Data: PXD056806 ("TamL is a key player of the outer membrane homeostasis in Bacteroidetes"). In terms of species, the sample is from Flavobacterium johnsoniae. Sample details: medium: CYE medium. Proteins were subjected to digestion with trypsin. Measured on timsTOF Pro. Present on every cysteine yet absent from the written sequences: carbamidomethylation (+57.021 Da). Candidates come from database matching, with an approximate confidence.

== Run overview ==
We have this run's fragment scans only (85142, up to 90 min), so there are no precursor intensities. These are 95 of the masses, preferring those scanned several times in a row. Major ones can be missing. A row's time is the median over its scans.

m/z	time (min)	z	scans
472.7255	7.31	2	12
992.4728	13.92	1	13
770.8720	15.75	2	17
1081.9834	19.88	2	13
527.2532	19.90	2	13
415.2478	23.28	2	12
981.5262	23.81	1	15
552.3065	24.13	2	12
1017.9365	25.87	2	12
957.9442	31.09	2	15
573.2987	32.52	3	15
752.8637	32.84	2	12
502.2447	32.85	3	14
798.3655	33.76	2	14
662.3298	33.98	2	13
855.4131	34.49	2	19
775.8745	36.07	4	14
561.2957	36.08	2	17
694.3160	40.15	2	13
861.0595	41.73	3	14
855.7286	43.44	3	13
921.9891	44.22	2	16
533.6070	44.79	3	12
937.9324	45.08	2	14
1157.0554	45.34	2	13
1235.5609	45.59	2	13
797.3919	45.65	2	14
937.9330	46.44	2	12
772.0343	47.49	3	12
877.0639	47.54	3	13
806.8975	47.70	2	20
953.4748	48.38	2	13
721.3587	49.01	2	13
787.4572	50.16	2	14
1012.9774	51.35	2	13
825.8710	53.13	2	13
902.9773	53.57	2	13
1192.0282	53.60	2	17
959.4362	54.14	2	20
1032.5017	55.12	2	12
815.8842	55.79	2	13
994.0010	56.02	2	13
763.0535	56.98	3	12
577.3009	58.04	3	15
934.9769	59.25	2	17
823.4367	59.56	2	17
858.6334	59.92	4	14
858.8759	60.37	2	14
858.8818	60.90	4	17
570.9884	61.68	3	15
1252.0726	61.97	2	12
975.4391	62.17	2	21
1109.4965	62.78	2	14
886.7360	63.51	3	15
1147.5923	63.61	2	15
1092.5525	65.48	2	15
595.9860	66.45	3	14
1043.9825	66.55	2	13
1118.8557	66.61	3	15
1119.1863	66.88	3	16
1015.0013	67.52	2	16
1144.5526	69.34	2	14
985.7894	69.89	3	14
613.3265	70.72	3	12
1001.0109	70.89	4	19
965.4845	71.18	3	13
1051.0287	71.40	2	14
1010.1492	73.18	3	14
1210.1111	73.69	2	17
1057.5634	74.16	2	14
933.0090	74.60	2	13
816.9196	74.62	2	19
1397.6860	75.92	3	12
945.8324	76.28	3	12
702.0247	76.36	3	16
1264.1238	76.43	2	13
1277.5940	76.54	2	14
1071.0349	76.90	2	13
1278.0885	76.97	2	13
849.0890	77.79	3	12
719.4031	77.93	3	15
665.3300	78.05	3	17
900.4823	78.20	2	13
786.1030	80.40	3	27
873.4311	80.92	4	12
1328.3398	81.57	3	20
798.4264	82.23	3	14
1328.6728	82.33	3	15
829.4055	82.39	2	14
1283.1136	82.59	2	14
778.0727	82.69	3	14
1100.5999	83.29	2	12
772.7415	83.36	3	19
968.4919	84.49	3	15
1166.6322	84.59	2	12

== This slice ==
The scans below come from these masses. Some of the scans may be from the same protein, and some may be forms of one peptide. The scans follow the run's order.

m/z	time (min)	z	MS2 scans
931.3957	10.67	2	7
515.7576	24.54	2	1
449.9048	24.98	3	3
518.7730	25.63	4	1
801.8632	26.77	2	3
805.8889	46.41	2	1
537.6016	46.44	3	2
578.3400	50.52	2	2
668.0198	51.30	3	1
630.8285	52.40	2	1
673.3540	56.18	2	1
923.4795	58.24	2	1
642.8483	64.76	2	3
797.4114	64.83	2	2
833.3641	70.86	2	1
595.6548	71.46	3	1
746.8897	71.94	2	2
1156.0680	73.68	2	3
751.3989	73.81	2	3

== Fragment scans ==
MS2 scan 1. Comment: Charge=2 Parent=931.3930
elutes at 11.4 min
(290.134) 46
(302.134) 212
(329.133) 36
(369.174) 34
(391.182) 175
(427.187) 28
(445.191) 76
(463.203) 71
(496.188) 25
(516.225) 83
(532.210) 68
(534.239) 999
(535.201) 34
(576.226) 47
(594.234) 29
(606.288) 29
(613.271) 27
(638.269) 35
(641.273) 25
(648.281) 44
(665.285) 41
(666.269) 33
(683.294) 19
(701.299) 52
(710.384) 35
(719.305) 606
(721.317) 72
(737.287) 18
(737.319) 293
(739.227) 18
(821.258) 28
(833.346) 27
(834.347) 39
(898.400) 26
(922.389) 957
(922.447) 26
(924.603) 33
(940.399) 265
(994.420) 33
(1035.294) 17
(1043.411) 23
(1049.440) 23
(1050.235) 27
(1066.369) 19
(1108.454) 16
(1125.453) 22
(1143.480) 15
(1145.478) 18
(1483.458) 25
Fragment ions: none
Putative peptide: unassigned

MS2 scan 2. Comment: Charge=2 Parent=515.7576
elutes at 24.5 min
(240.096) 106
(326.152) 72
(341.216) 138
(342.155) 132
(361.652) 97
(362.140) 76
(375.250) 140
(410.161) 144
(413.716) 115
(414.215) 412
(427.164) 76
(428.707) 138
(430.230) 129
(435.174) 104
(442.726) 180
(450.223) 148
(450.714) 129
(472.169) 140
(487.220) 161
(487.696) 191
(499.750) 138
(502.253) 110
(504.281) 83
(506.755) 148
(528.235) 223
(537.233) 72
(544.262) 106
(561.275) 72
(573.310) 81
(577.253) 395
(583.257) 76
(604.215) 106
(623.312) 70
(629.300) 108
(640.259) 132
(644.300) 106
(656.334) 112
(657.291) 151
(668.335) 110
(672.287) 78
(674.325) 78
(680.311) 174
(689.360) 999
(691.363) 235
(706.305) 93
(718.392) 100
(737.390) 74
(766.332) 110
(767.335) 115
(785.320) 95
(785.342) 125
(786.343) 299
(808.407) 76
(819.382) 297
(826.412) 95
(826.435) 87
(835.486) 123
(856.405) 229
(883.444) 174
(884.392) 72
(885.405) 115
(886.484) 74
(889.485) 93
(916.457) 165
Fragment ions:
342.16	b3+
413.72	y6++
506.76	prec-H2O++
528.24	b4+
657.29	b5+
689.36	y5+
767.34	b6-H2O+
785.34	b6+
808.41	y6-H2O+
826.41	y6+
856.41	a7+
883.44	y7+
884.39	b7+
Putative peptide: FGHWEQVK
Conf.: almost certain, 99%

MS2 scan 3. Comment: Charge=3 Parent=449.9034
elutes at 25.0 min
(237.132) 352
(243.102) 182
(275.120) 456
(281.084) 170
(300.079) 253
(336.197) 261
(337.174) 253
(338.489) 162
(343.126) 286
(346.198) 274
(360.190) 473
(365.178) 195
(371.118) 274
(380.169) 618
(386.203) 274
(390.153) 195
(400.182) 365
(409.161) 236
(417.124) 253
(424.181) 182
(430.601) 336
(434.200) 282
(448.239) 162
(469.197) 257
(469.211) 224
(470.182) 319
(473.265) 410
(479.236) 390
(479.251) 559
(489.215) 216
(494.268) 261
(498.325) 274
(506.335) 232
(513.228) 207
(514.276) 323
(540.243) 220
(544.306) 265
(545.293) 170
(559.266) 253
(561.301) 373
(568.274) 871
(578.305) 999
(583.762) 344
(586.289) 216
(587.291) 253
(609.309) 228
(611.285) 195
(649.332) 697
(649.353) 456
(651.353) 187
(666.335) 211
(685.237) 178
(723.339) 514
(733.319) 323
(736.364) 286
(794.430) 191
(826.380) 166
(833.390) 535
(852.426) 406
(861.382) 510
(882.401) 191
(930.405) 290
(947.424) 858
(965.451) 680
Fragment ions:
380.17	y3+
400.18	int. AVDN
473.27	int. VVHH
479.24	y4+
544.31	b11-H2O++
559.27	y11-H2O++
568.27	y11++
578.31	y5+
609.31	y12-NH3++
649.33	y6+
736.36	y7+
833.39	y8-NH3+
947.42	y9-H2O+
965.45	y9+
Putative peptide: IVAVDNSAVVHHS
Conf.: almost certain, 99%

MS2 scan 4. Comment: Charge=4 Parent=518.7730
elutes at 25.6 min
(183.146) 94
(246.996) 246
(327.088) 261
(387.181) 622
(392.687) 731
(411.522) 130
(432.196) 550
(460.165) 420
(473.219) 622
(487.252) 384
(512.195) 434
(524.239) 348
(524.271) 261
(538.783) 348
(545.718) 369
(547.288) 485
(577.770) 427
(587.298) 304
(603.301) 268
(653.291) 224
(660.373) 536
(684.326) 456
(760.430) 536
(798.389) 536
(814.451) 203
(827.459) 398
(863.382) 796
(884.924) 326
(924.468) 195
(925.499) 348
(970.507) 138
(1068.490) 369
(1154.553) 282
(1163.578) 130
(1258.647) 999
Fragment ions:
460.17	int. NSEE
547.29	y4+
660.37	y5+
684.33	b6-NH3+
827.46	b15++
1258.65	y11+
Putative peptide: INSEEKIPSNNSVIKEDR
Conf.: about even, 60%

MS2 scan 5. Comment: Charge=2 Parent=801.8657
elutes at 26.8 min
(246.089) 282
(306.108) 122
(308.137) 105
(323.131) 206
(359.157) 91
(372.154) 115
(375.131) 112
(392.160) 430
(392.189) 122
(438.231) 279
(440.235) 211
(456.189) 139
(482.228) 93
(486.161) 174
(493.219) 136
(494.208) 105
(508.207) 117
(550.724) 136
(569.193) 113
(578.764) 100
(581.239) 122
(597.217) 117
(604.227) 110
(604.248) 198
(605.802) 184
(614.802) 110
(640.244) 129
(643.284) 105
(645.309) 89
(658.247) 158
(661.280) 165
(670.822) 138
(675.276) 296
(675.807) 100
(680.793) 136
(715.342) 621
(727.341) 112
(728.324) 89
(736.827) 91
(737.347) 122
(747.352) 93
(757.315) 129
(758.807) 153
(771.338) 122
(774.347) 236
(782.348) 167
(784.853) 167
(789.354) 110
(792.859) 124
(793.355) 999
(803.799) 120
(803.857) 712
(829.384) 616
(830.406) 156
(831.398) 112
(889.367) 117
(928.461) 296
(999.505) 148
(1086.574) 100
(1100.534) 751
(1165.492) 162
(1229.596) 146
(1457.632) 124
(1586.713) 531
Fragment ions:
246.09	b2+
359.16	int. EQT
372.15	int. NEQ
375.13	b3+
438.23	y3+
486.16	b4-NH3+
604.25	b5+
605.80	y10-H2O++
614.80	y10++
658.25	b6-NH3+
675.28	b6+
715.34	y5+
727.34	y12-H2O++
757.32	b7-NH3+
774.35	b7+
792.86	prec-H2O++
793.36	prec-NH3++
829.38	y6+
928.46	y7+
999.51	y8+
1100.53	y9+
1165.49	b10+
Putative peptide: MNEQTAVNNYYQK
Conf.: almost certain, 99%

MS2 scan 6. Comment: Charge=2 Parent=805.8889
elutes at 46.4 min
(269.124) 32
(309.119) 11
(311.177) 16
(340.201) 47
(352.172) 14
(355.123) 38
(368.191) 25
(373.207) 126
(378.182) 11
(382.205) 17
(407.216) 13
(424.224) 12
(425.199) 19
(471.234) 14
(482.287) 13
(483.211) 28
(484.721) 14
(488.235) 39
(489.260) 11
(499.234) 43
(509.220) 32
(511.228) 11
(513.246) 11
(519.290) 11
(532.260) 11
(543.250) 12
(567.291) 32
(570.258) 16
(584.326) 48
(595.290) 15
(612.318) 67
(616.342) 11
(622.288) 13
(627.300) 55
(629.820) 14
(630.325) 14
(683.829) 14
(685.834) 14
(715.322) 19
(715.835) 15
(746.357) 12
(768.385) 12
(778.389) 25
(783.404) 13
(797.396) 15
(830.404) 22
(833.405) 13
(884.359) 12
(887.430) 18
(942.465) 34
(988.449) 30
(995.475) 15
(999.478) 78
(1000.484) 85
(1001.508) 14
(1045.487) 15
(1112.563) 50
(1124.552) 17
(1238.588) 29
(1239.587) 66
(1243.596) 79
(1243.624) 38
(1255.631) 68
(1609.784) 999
Fragment ions:
269.12	b3+
340.20	a4+
368.19	b4+
373.21	y3+
488.24	y4+
499.23	b5+
570.26	int. YYKD
584.33	a6+
595.29	b6-NH3+
612.32	b6+
768.39	y13-H2O++
797.40	prec-NH3++
942.47	y7+
995.48	b9+
999.48	y8+
1000.48	y8+ M+1
1112.56	y9+
1238.59	b11+
1243.60	y10+
Putative peptide: GPNVMLGYYKDPEK
Conf.: highly likely, 90%

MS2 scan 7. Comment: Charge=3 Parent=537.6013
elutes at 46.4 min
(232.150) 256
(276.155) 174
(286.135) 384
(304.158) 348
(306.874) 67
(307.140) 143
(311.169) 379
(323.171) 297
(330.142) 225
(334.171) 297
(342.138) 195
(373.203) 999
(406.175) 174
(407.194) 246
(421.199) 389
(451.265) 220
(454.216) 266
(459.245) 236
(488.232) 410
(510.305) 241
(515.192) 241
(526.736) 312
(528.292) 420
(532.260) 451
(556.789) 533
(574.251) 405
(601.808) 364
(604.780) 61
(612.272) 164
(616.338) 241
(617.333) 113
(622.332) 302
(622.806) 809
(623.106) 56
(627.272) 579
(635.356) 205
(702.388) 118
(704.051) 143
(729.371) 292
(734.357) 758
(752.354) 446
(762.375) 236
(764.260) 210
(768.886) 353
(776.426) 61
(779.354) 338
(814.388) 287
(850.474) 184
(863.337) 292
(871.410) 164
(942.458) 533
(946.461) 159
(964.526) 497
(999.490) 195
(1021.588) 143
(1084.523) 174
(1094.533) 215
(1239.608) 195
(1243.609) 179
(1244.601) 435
Same neutral mass as scan 6, in a different charge state and at about the same time. Recurring here: that scan's y3+, y4+, y7+, y8+ and y10+.
Fragment ions:
276.16	y2+
373.20	y3+
407.19	int. YKD
488.23	y4+
556.79	y9++
616.34	y5+
762.38	y6-NH3+
768.89	y13-NH3++
814.39	b8-H2O+
942.46	y7+
999.49	y8+
1094.53	y9-H2O+
1243.61	y10+
Putative peptide: GPNVMLGYYKDPEK
Conf.: almost certain, 99%

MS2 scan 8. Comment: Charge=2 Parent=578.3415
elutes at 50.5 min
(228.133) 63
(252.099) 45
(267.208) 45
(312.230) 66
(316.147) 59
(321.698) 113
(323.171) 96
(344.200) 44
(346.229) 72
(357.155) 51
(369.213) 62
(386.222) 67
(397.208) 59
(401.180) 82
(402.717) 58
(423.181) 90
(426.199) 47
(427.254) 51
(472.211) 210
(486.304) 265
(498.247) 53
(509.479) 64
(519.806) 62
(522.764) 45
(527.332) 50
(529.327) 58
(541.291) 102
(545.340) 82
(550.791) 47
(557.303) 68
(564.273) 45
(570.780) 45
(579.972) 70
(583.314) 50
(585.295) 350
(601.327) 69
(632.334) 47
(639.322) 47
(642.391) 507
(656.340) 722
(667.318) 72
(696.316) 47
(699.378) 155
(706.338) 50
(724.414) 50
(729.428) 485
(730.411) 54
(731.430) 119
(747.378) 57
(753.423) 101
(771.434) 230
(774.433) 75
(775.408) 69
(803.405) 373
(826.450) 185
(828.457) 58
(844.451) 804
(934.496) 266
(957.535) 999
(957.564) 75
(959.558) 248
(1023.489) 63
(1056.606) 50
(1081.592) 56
Fragment ions:
312.23	b3+
321.70	y6++
427.25	b4+
519.81	y10-H2O++
527.33	y5-H2O+
545.34	y5+
642.39	y6+
729.43	y7+
826.45	y8-H2O+
844.45	y8+
957.54	y9+
1056.61	y10+
Putative peptide: VVIDSPSIVAR
Conf.: almost certain, 99%

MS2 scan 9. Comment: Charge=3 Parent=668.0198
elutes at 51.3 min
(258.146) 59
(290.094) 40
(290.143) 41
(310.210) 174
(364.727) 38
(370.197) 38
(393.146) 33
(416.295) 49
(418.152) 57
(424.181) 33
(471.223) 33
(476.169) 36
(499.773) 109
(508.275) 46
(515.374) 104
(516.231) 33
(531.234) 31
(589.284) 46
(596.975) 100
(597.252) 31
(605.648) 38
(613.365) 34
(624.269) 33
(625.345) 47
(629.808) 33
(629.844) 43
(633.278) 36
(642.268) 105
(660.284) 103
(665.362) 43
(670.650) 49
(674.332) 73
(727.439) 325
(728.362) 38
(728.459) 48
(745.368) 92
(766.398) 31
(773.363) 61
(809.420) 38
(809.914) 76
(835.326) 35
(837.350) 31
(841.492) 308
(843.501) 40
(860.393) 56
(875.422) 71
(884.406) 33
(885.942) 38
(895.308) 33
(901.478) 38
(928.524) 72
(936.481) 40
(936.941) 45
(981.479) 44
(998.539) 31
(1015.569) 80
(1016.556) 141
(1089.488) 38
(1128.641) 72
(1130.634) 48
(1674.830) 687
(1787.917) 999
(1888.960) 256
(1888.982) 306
Fragment ions:
258.15	int. LGS
310.21	b3-H2O+
416.30	y3+
499.77	y9-NH3++
508.28	y9++
515.37	y4+
613.37	y5-NH3+
674.33	b7+
727.44	y6+
745.37	b8+
809.42	y15++
841.49	y7+
885.94	y17-NH3++
928.52	y8+
936.48	y18-NH3++
998.54	y9-NH3+
1015.57	y9+
1128.64	y10+
1674.83	y16+
1787.92	y17+
1888.96	y18+
Putative peptide: ITLGSSDAEISSNPDVIKR
Conf.: almost certain, 99%

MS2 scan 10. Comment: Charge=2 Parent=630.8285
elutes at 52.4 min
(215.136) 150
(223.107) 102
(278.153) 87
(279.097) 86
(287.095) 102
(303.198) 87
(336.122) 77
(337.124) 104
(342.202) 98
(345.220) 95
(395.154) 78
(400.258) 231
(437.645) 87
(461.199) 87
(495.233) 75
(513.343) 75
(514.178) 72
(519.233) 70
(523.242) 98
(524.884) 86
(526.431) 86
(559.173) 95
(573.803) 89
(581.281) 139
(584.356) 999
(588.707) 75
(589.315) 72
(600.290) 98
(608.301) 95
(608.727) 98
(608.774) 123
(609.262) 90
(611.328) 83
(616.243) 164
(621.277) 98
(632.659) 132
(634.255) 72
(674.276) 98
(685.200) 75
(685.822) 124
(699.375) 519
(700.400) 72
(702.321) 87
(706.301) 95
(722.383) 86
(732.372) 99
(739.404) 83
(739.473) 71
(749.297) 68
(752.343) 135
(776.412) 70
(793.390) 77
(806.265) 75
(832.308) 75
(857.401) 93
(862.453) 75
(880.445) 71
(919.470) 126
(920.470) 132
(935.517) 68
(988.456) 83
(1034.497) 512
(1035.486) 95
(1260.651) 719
Fragment ions:
336.12	int. DGY
342.20	b3+
345.22	y3+
584.36	y6+
699.38	y7+
862.45	y8+
919.47	y9+
920.47	y9+ M+1
1034.50	y10+
Putative peptide: LIDGYDPAAAVR
Conf.: highly likely, 90%

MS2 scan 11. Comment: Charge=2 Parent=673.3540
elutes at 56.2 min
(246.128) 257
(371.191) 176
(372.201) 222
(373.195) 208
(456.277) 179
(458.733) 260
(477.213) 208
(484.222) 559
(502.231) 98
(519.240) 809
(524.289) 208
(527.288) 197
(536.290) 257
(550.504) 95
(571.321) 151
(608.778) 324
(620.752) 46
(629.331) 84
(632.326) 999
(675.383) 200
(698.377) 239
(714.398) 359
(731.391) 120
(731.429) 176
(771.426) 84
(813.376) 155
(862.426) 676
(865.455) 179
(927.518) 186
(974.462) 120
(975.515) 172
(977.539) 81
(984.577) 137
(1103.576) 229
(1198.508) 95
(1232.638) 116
Fragment ions:
371.19	b3+
502.23	int. EQIM
519.24	y5+
632.33	y6+
731.39	y7+
862.43	y8+
975.52	y9+
1103.58	y10+
Putative peptide: IEQIMVIGEGEK
Conf.: almost certain, 99%

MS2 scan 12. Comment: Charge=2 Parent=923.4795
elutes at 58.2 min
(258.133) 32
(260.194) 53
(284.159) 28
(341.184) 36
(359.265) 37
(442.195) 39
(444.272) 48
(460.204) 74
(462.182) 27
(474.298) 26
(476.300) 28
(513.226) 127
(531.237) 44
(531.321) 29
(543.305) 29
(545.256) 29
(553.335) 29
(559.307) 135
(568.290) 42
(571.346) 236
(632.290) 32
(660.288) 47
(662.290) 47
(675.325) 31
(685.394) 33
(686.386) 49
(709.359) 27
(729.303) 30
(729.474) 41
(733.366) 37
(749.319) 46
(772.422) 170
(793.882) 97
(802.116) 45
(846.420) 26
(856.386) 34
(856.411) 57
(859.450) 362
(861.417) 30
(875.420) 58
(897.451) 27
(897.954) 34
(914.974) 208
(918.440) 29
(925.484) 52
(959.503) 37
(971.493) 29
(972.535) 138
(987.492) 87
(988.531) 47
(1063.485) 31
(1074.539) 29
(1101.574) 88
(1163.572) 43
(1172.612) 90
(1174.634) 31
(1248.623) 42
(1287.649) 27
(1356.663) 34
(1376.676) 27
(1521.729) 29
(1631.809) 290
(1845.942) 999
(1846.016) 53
Against scan 9, the neutral mass is about 156.09 Da lighter. Shifted by that mass: that scan's y3+ to 260.19 (y2+ here), y6+ to 571.35 (y5+ here), y7+ to 685.39 (y6+ here), y8+ to 772.42 (y7+ here), y10+ to 972.54 (y9+ here).
Fragment ions:
260.19	y2+
359.27	y3+
474.30	y4+
553.34	y5-H2O+
559.31	b6+
571.35	y5+
685.39	y6+
772.42	y7+
856.41	b9-H2O+
859.45	y8+
914.97	prec-NH3++
959.50	a10+
972.54	y9+
987.49	b10+
1074.54	b11+
1101.57	y10+
1172.61	y11+
1287.65	y12+
1356.66	y13-H2O+
1631.81	y16+
1845.94	prec+
Putative peptide: ITLGSSDAEISSNPDVIK
Conf.: almost certain, 99%

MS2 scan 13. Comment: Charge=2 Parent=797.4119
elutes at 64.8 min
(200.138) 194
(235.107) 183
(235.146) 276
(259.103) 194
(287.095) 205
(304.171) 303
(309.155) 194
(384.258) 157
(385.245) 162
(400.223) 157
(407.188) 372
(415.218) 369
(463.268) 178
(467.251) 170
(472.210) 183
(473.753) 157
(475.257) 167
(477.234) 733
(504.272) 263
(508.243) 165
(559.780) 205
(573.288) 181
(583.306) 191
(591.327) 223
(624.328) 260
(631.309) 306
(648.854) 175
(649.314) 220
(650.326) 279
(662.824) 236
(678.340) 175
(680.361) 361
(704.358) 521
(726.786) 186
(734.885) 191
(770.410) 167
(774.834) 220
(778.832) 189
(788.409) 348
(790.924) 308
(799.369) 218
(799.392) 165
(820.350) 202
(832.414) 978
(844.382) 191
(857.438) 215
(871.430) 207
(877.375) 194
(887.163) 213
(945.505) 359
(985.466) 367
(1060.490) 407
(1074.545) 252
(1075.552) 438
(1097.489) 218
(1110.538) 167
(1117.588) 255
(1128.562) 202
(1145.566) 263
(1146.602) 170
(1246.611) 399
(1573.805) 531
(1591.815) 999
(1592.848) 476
Fragment ions:
235.11	b2+
415.22	int. LTAE
477.23	y4+
573.29	y10++
631.31	b6-H2O+
649.31	b6+
680.36	y12++
704.36	y6+
788.41	prec-H2O++
832.41	y7+
945.51	y8+
1074.55	y9+
1117.59	b10+
1128.56	y10-NH3+
1145.57	y10+
1246.61	y11+
Putative peptide: YALTAEIQNLSNEK
Conf.: almost certain, 99%

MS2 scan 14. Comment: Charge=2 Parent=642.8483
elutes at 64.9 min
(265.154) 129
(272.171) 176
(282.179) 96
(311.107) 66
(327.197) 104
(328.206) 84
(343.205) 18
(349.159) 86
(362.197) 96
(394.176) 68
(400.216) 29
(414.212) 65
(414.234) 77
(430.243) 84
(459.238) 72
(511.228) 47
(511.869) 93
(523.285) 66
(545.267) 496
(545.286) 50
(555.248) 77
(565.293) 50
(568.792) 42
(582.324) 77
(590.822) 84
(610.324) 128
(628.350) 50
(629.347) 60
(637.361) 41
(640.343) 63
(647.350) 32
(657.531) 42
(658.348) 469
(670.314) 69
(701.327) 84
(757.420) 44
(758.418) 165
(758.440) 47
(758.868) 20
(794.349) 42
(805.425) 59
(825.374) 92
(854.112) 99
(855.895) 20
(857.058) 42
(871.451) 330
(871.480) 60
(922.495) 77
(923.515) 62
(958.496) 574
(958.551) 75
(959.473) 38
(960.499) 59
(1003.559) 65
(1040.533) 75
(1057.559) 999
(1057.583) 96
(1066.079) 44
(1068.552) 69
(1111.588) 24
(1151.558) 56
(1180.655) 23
Fragment ions:
272.17	y2+
327.20	b3+
343.21	y3+
400.22	int. VSNV
414.23	b4+
430.24	y4+
545.27	y5+
610.32	b6-NH3+
640.34	y6-H2O+
658.35	y6+
757.42	y7+
871.45	y8+
958.50	y9+
1040.53	y10-NH3+
1057.56	y10+
Putative peptide: NIVSNVLDSAPR
Conf.: almost certain, 99%

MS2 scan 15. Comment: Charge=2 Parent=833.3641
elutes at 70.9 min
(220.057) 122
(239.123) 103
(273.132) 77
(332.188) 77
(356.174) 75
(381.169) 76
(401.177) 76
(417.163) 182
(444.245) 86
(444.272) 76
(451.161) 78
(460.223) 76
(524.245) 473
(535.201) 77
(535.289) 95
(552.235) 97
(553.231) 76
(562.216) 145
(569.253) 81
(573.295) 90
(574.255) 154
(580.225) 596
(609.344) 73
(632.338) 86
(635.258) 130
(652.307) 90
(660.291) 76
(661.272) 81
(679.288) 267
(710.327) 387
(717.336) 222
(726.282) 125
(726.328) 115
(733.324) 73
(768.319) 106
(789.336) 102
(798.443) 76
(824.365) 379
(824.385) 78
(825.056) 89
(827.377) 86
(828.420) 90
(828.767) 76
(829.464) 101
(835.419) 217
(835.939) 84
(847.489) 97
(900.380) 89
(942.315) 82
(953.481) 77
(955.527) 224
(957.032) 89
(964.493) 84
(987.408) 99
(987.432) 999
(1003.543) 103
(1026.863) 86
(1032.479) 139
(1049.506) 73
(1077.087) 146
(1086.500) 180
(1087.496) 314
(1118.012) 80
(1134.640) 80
Fragment ions:
417.16	b4+
524.25	y4+
562.22	b5-H2O+
580.23	b5+
679.29	b6+
710.33	y5+
824.37	y6+
987.43	y7+
1086.50	y8+
Putative peptide: DVSDYVYNWYGER
Conf.: almost certain, 99%

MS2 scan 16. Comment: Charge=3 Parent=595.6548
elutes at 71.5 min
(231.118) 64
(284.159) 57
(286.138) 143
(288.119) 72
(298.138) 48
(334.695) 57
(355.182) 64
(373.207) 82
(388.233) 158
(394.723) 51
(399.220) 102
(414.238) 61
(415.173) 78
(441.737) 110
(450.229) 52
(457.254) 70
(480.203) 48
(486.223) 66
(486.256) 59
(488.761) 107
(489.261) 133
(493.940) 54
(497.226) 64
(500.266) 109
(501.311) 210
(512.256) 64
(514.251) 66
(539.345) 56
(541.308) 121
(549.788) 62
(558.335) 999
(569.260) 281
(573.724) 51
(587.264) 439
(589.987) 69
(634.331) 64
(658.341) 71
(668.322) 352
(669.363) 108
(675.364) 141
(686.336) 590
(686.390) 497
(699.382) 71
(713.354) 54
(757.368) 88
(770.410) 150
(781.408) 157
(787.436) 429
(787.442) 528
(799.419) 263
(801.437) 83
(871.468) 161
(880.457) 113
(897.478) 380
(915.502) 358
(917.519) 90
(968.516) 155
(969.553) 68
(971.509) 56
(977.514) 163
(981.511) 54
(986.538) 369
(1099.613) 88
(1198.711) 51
Fragment ions:
286.14	int. DLG
288.12	b3+
388.23	y3+
399.22	int. LGEV
414.24	int. LAQT
501.31	y4+
541.31	y5-NH3+
558.34	y5+
569.26	b6-H2O+
587.26	b6+
658.34	a7+
668.32	b7-H2O+
669.36	y6-NH3+
686.34	b7+
686.39	y6+
770.41	y7-NH3+
781.41	b8-H2O+
787.44	y7+
799.42	b8+
915.50	y8+
968.52	y9-H2O+
986.54	y9+
1099.61	y10+
Putative peptide: TADLGEVLAQTQGINVR
Conf.: almost certain, 99%

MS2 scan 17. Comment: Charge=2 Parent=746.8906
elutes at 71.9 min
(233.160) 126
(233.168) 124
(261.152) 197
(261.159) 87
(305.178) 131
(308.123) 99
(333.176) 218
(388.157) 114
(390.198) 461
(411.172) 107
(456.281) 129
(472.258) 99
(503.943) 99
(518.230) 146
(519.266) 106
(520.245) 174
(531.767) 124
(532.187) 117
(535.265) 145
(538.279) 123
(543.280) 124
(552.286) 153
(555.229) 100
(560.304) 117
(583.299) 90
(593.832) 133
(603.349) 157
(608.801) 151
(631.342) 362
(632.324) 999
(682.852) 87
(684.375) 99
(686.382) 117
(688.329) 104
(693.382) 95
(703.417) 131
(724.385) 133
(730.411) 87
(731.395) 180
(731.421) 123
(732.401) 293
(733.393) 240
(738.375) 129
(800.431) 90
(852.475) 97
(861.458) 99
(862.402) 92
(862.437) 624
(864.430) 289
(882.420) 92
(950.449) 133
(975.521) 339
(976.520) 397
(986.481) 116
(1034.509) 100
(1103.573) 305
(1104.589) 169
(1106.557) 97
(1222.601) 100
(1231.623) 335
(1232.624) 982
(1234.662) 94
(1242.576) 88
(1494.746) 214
Compared with scan 11, this peptide measures about 147.07 Da heavier. Recurring here: scan 11's y6+, y7+, y8+, y9+ and y10+.
Fragment ions:
233.17	a2+
261.16	b2+
333.18	y3+
390.20	b3+
472.26	int. QIMV
543.28	y10-H2O++
552.29	y10++
603.35	a5+
631.34	b5+
632.32	y6+
731.40	y7+
738.38	prec-NH3++
861.46	b7+
862.44	y8+
975.52	y9+
976.52	y9+ M+1
1103.57	y10+
1232.62	y11+
Putative peptide: FIEQIMVIGEGEK
Conf.: almost certain, 99%

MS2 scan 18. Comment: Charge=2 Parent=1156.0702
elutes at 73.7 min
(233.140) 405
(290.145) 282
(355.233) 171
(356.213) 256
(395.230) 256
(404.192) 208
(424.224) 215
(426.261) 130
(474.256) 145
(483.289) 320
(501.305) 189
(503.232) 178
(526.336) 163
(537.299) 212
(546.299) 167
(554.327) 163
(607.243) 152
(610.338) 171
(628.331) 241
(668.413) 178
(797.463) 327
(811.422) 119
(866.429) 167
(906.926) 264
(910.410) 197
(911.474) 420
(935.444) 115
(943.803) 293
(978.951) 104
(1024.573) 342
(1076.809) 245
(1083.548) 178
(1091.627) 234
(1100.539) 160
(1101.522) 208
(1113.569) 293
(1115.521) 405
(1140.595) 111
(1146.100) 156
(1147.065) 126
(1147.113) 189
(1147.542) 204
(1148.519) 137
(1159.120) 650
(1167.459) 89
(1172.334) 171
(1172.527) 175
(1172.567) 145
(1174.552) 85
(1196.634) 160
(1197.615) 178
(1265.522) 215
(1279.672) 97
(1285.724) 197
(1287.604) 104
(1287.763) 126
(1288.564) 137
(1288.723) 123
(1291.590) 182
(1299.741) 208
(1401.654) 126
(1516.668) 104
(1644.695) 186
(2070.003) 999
Fragment ions:
355.23	b3+
395.23	b4-NH3+
483.29	b5+
526.34	a6+
537.30	b6-NH3+
546.30	y5+
554.33	b6+
911.47	b9+
978.95	y19++
1024.57	b10+
1115.52	y10+
1147.07	prec-H2O++
1147.54	prec-NH3++
1172.53	y11+
1196.63	b12+
1644.70	y15+
2070.00	y20+
Putative peptide: IQIGAAIEDLDGPPEDMSVQGR
Conf.: highly likely, 90%

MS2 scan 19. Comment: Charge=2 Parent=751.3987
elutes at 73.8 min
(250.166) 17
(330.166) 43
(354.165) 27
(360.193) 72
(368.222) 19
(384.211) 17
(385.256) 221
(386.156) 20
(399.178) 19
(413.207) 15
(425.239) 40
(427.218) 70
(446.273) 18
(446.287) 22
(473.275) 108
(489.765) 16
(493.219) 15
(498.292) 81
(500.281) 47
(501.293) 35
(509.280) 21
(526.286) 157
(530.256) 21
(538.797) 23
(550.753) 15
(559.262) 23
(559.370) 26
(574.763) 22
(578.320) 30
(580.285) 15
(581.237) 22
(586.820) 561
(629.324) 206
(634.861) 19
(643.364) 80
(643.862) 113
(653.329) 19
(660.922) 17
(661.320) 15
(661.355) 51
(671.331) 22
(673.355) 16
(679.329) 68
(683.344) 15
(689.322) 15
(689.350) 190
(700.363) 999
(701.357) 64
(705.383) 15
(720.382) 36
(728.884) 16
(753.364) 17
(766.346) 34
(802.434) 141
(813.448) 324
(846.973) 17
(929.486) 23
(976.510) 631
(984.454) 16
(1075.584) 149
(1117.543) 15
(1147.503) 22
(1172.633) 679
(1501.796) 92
Fragment ions:
330.17	b3+
360.19	int. PVY
385.26	y3+
425.24	int. DLPV
427.22	b4+
473.28	int. LPVY
498.29	a5+
500.28	y4+
526.29	b5+
586.82	y10++
629.32	y5+
643.36	y11++
643.86	y11++ M+1
661.36	a6+
673.36	int. PVYIAE
683.34	y6-NH3+
689.35	b6+
700.36	y6+
802.43	b7+
813.45	y7+
976.51	y8+
1075.58	y9+
1117.54	b10+
1172.63	y10+
1501.80	prec+
Putative peptide: TDLPVYIAEDPLR
Conf.: almost certain, 99%

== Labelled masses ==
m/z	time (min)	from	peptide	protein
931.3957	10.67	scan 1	unknown	-
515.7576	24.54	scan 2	FGHWEQVK	AMP-dependent synthetase and ligase (A5FAN8)
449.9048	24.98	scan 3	IVAVDNSAVVHHS	GreA/GreB family elongation factor (A5FHU8)
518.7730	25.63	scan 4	INSEEKIPSNNSVIKEDR (uncertain)	TonB-dependent receptor, plug (A5FF33), if the peptide is right
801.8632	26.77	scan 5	MNEQTAVNNYYQK	Amidinotransferase (A0A1M5L6I0)
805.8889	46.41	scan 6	GPNVMLGYYKDPEK	AMP-dependent synthetase and ligase (A5FAN8)
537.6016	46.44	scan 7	GPNVMLGYYKDPEK	AMP-dependent synthetase and ligase (A5FAN8)
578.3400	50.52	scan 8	VVIDSPSIVAR	mreB
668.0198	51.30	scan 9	ITLGSSDAEISSNPDVIKR	AMP-dependent synthetase and ligase (A5FAN8)
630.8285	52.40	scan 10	LIDGYDPAAAVR	TonB-dependent receptor, plug (A5FF33)
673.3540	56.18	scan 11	IEQIMVIGEGEK	AMP-dependent synthetase and ligase (A5FAN8)
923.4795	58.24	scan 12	ITLGSSDAEISSNPDVIK	AMP-dependent synthetase and ligase (A5FAN8)
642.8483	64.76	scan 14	NIVSNVLDSAPR	AMP-dependent synthetase and ligase (A5FAN8)
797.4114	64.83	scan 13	YALTAEIQNLSNEK	TonB-dependent receptor, plug (A5FF33)
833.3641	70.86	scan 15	DVSDYVYNWYGER	TonB-dependent receptor, plug (A5FF33)
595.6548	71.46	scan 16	TADLGEVLAQTQGINVR	TonB-dependent receptor, plug (A5FF33)
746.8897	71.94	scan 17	FIEQIMVIGEGEK	AMP-dependent synthetase and ligase (A5FAN8)
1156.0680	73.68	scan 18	IQIGAAIEDLDGPPEDMSVQGR	mreB
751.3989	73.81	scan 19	TDLPVYIAEDPLR	mreB

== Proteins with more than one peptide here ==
- Scans 2, 6, 7, 9, 11, 12, 14 and 17: 7 peptides of AMP-dependent synthetase and ligase (Fjoh_4728, A5FAN8). These scans cover residues 197-208, 410-423, 479-491, 513-531 and 543-550 of its 592 residues.
- Scans 8, 18 and 19: 3 peptides of Cell shape-determining protein MreB (mreB, A0A1B2TXW2). These scans cover residues 28-38, 215-236 and 308-320 of its 342 residues.
- Scans 10, 13, 15 and 16: 4 peptides of TonB-dependent receptor, plug (Fjoh_3179, A5FF33). These scans cover residues 141-157, 392-404, 465-476 and 753-766 of its 788 residues. Scan 4 may belong here too.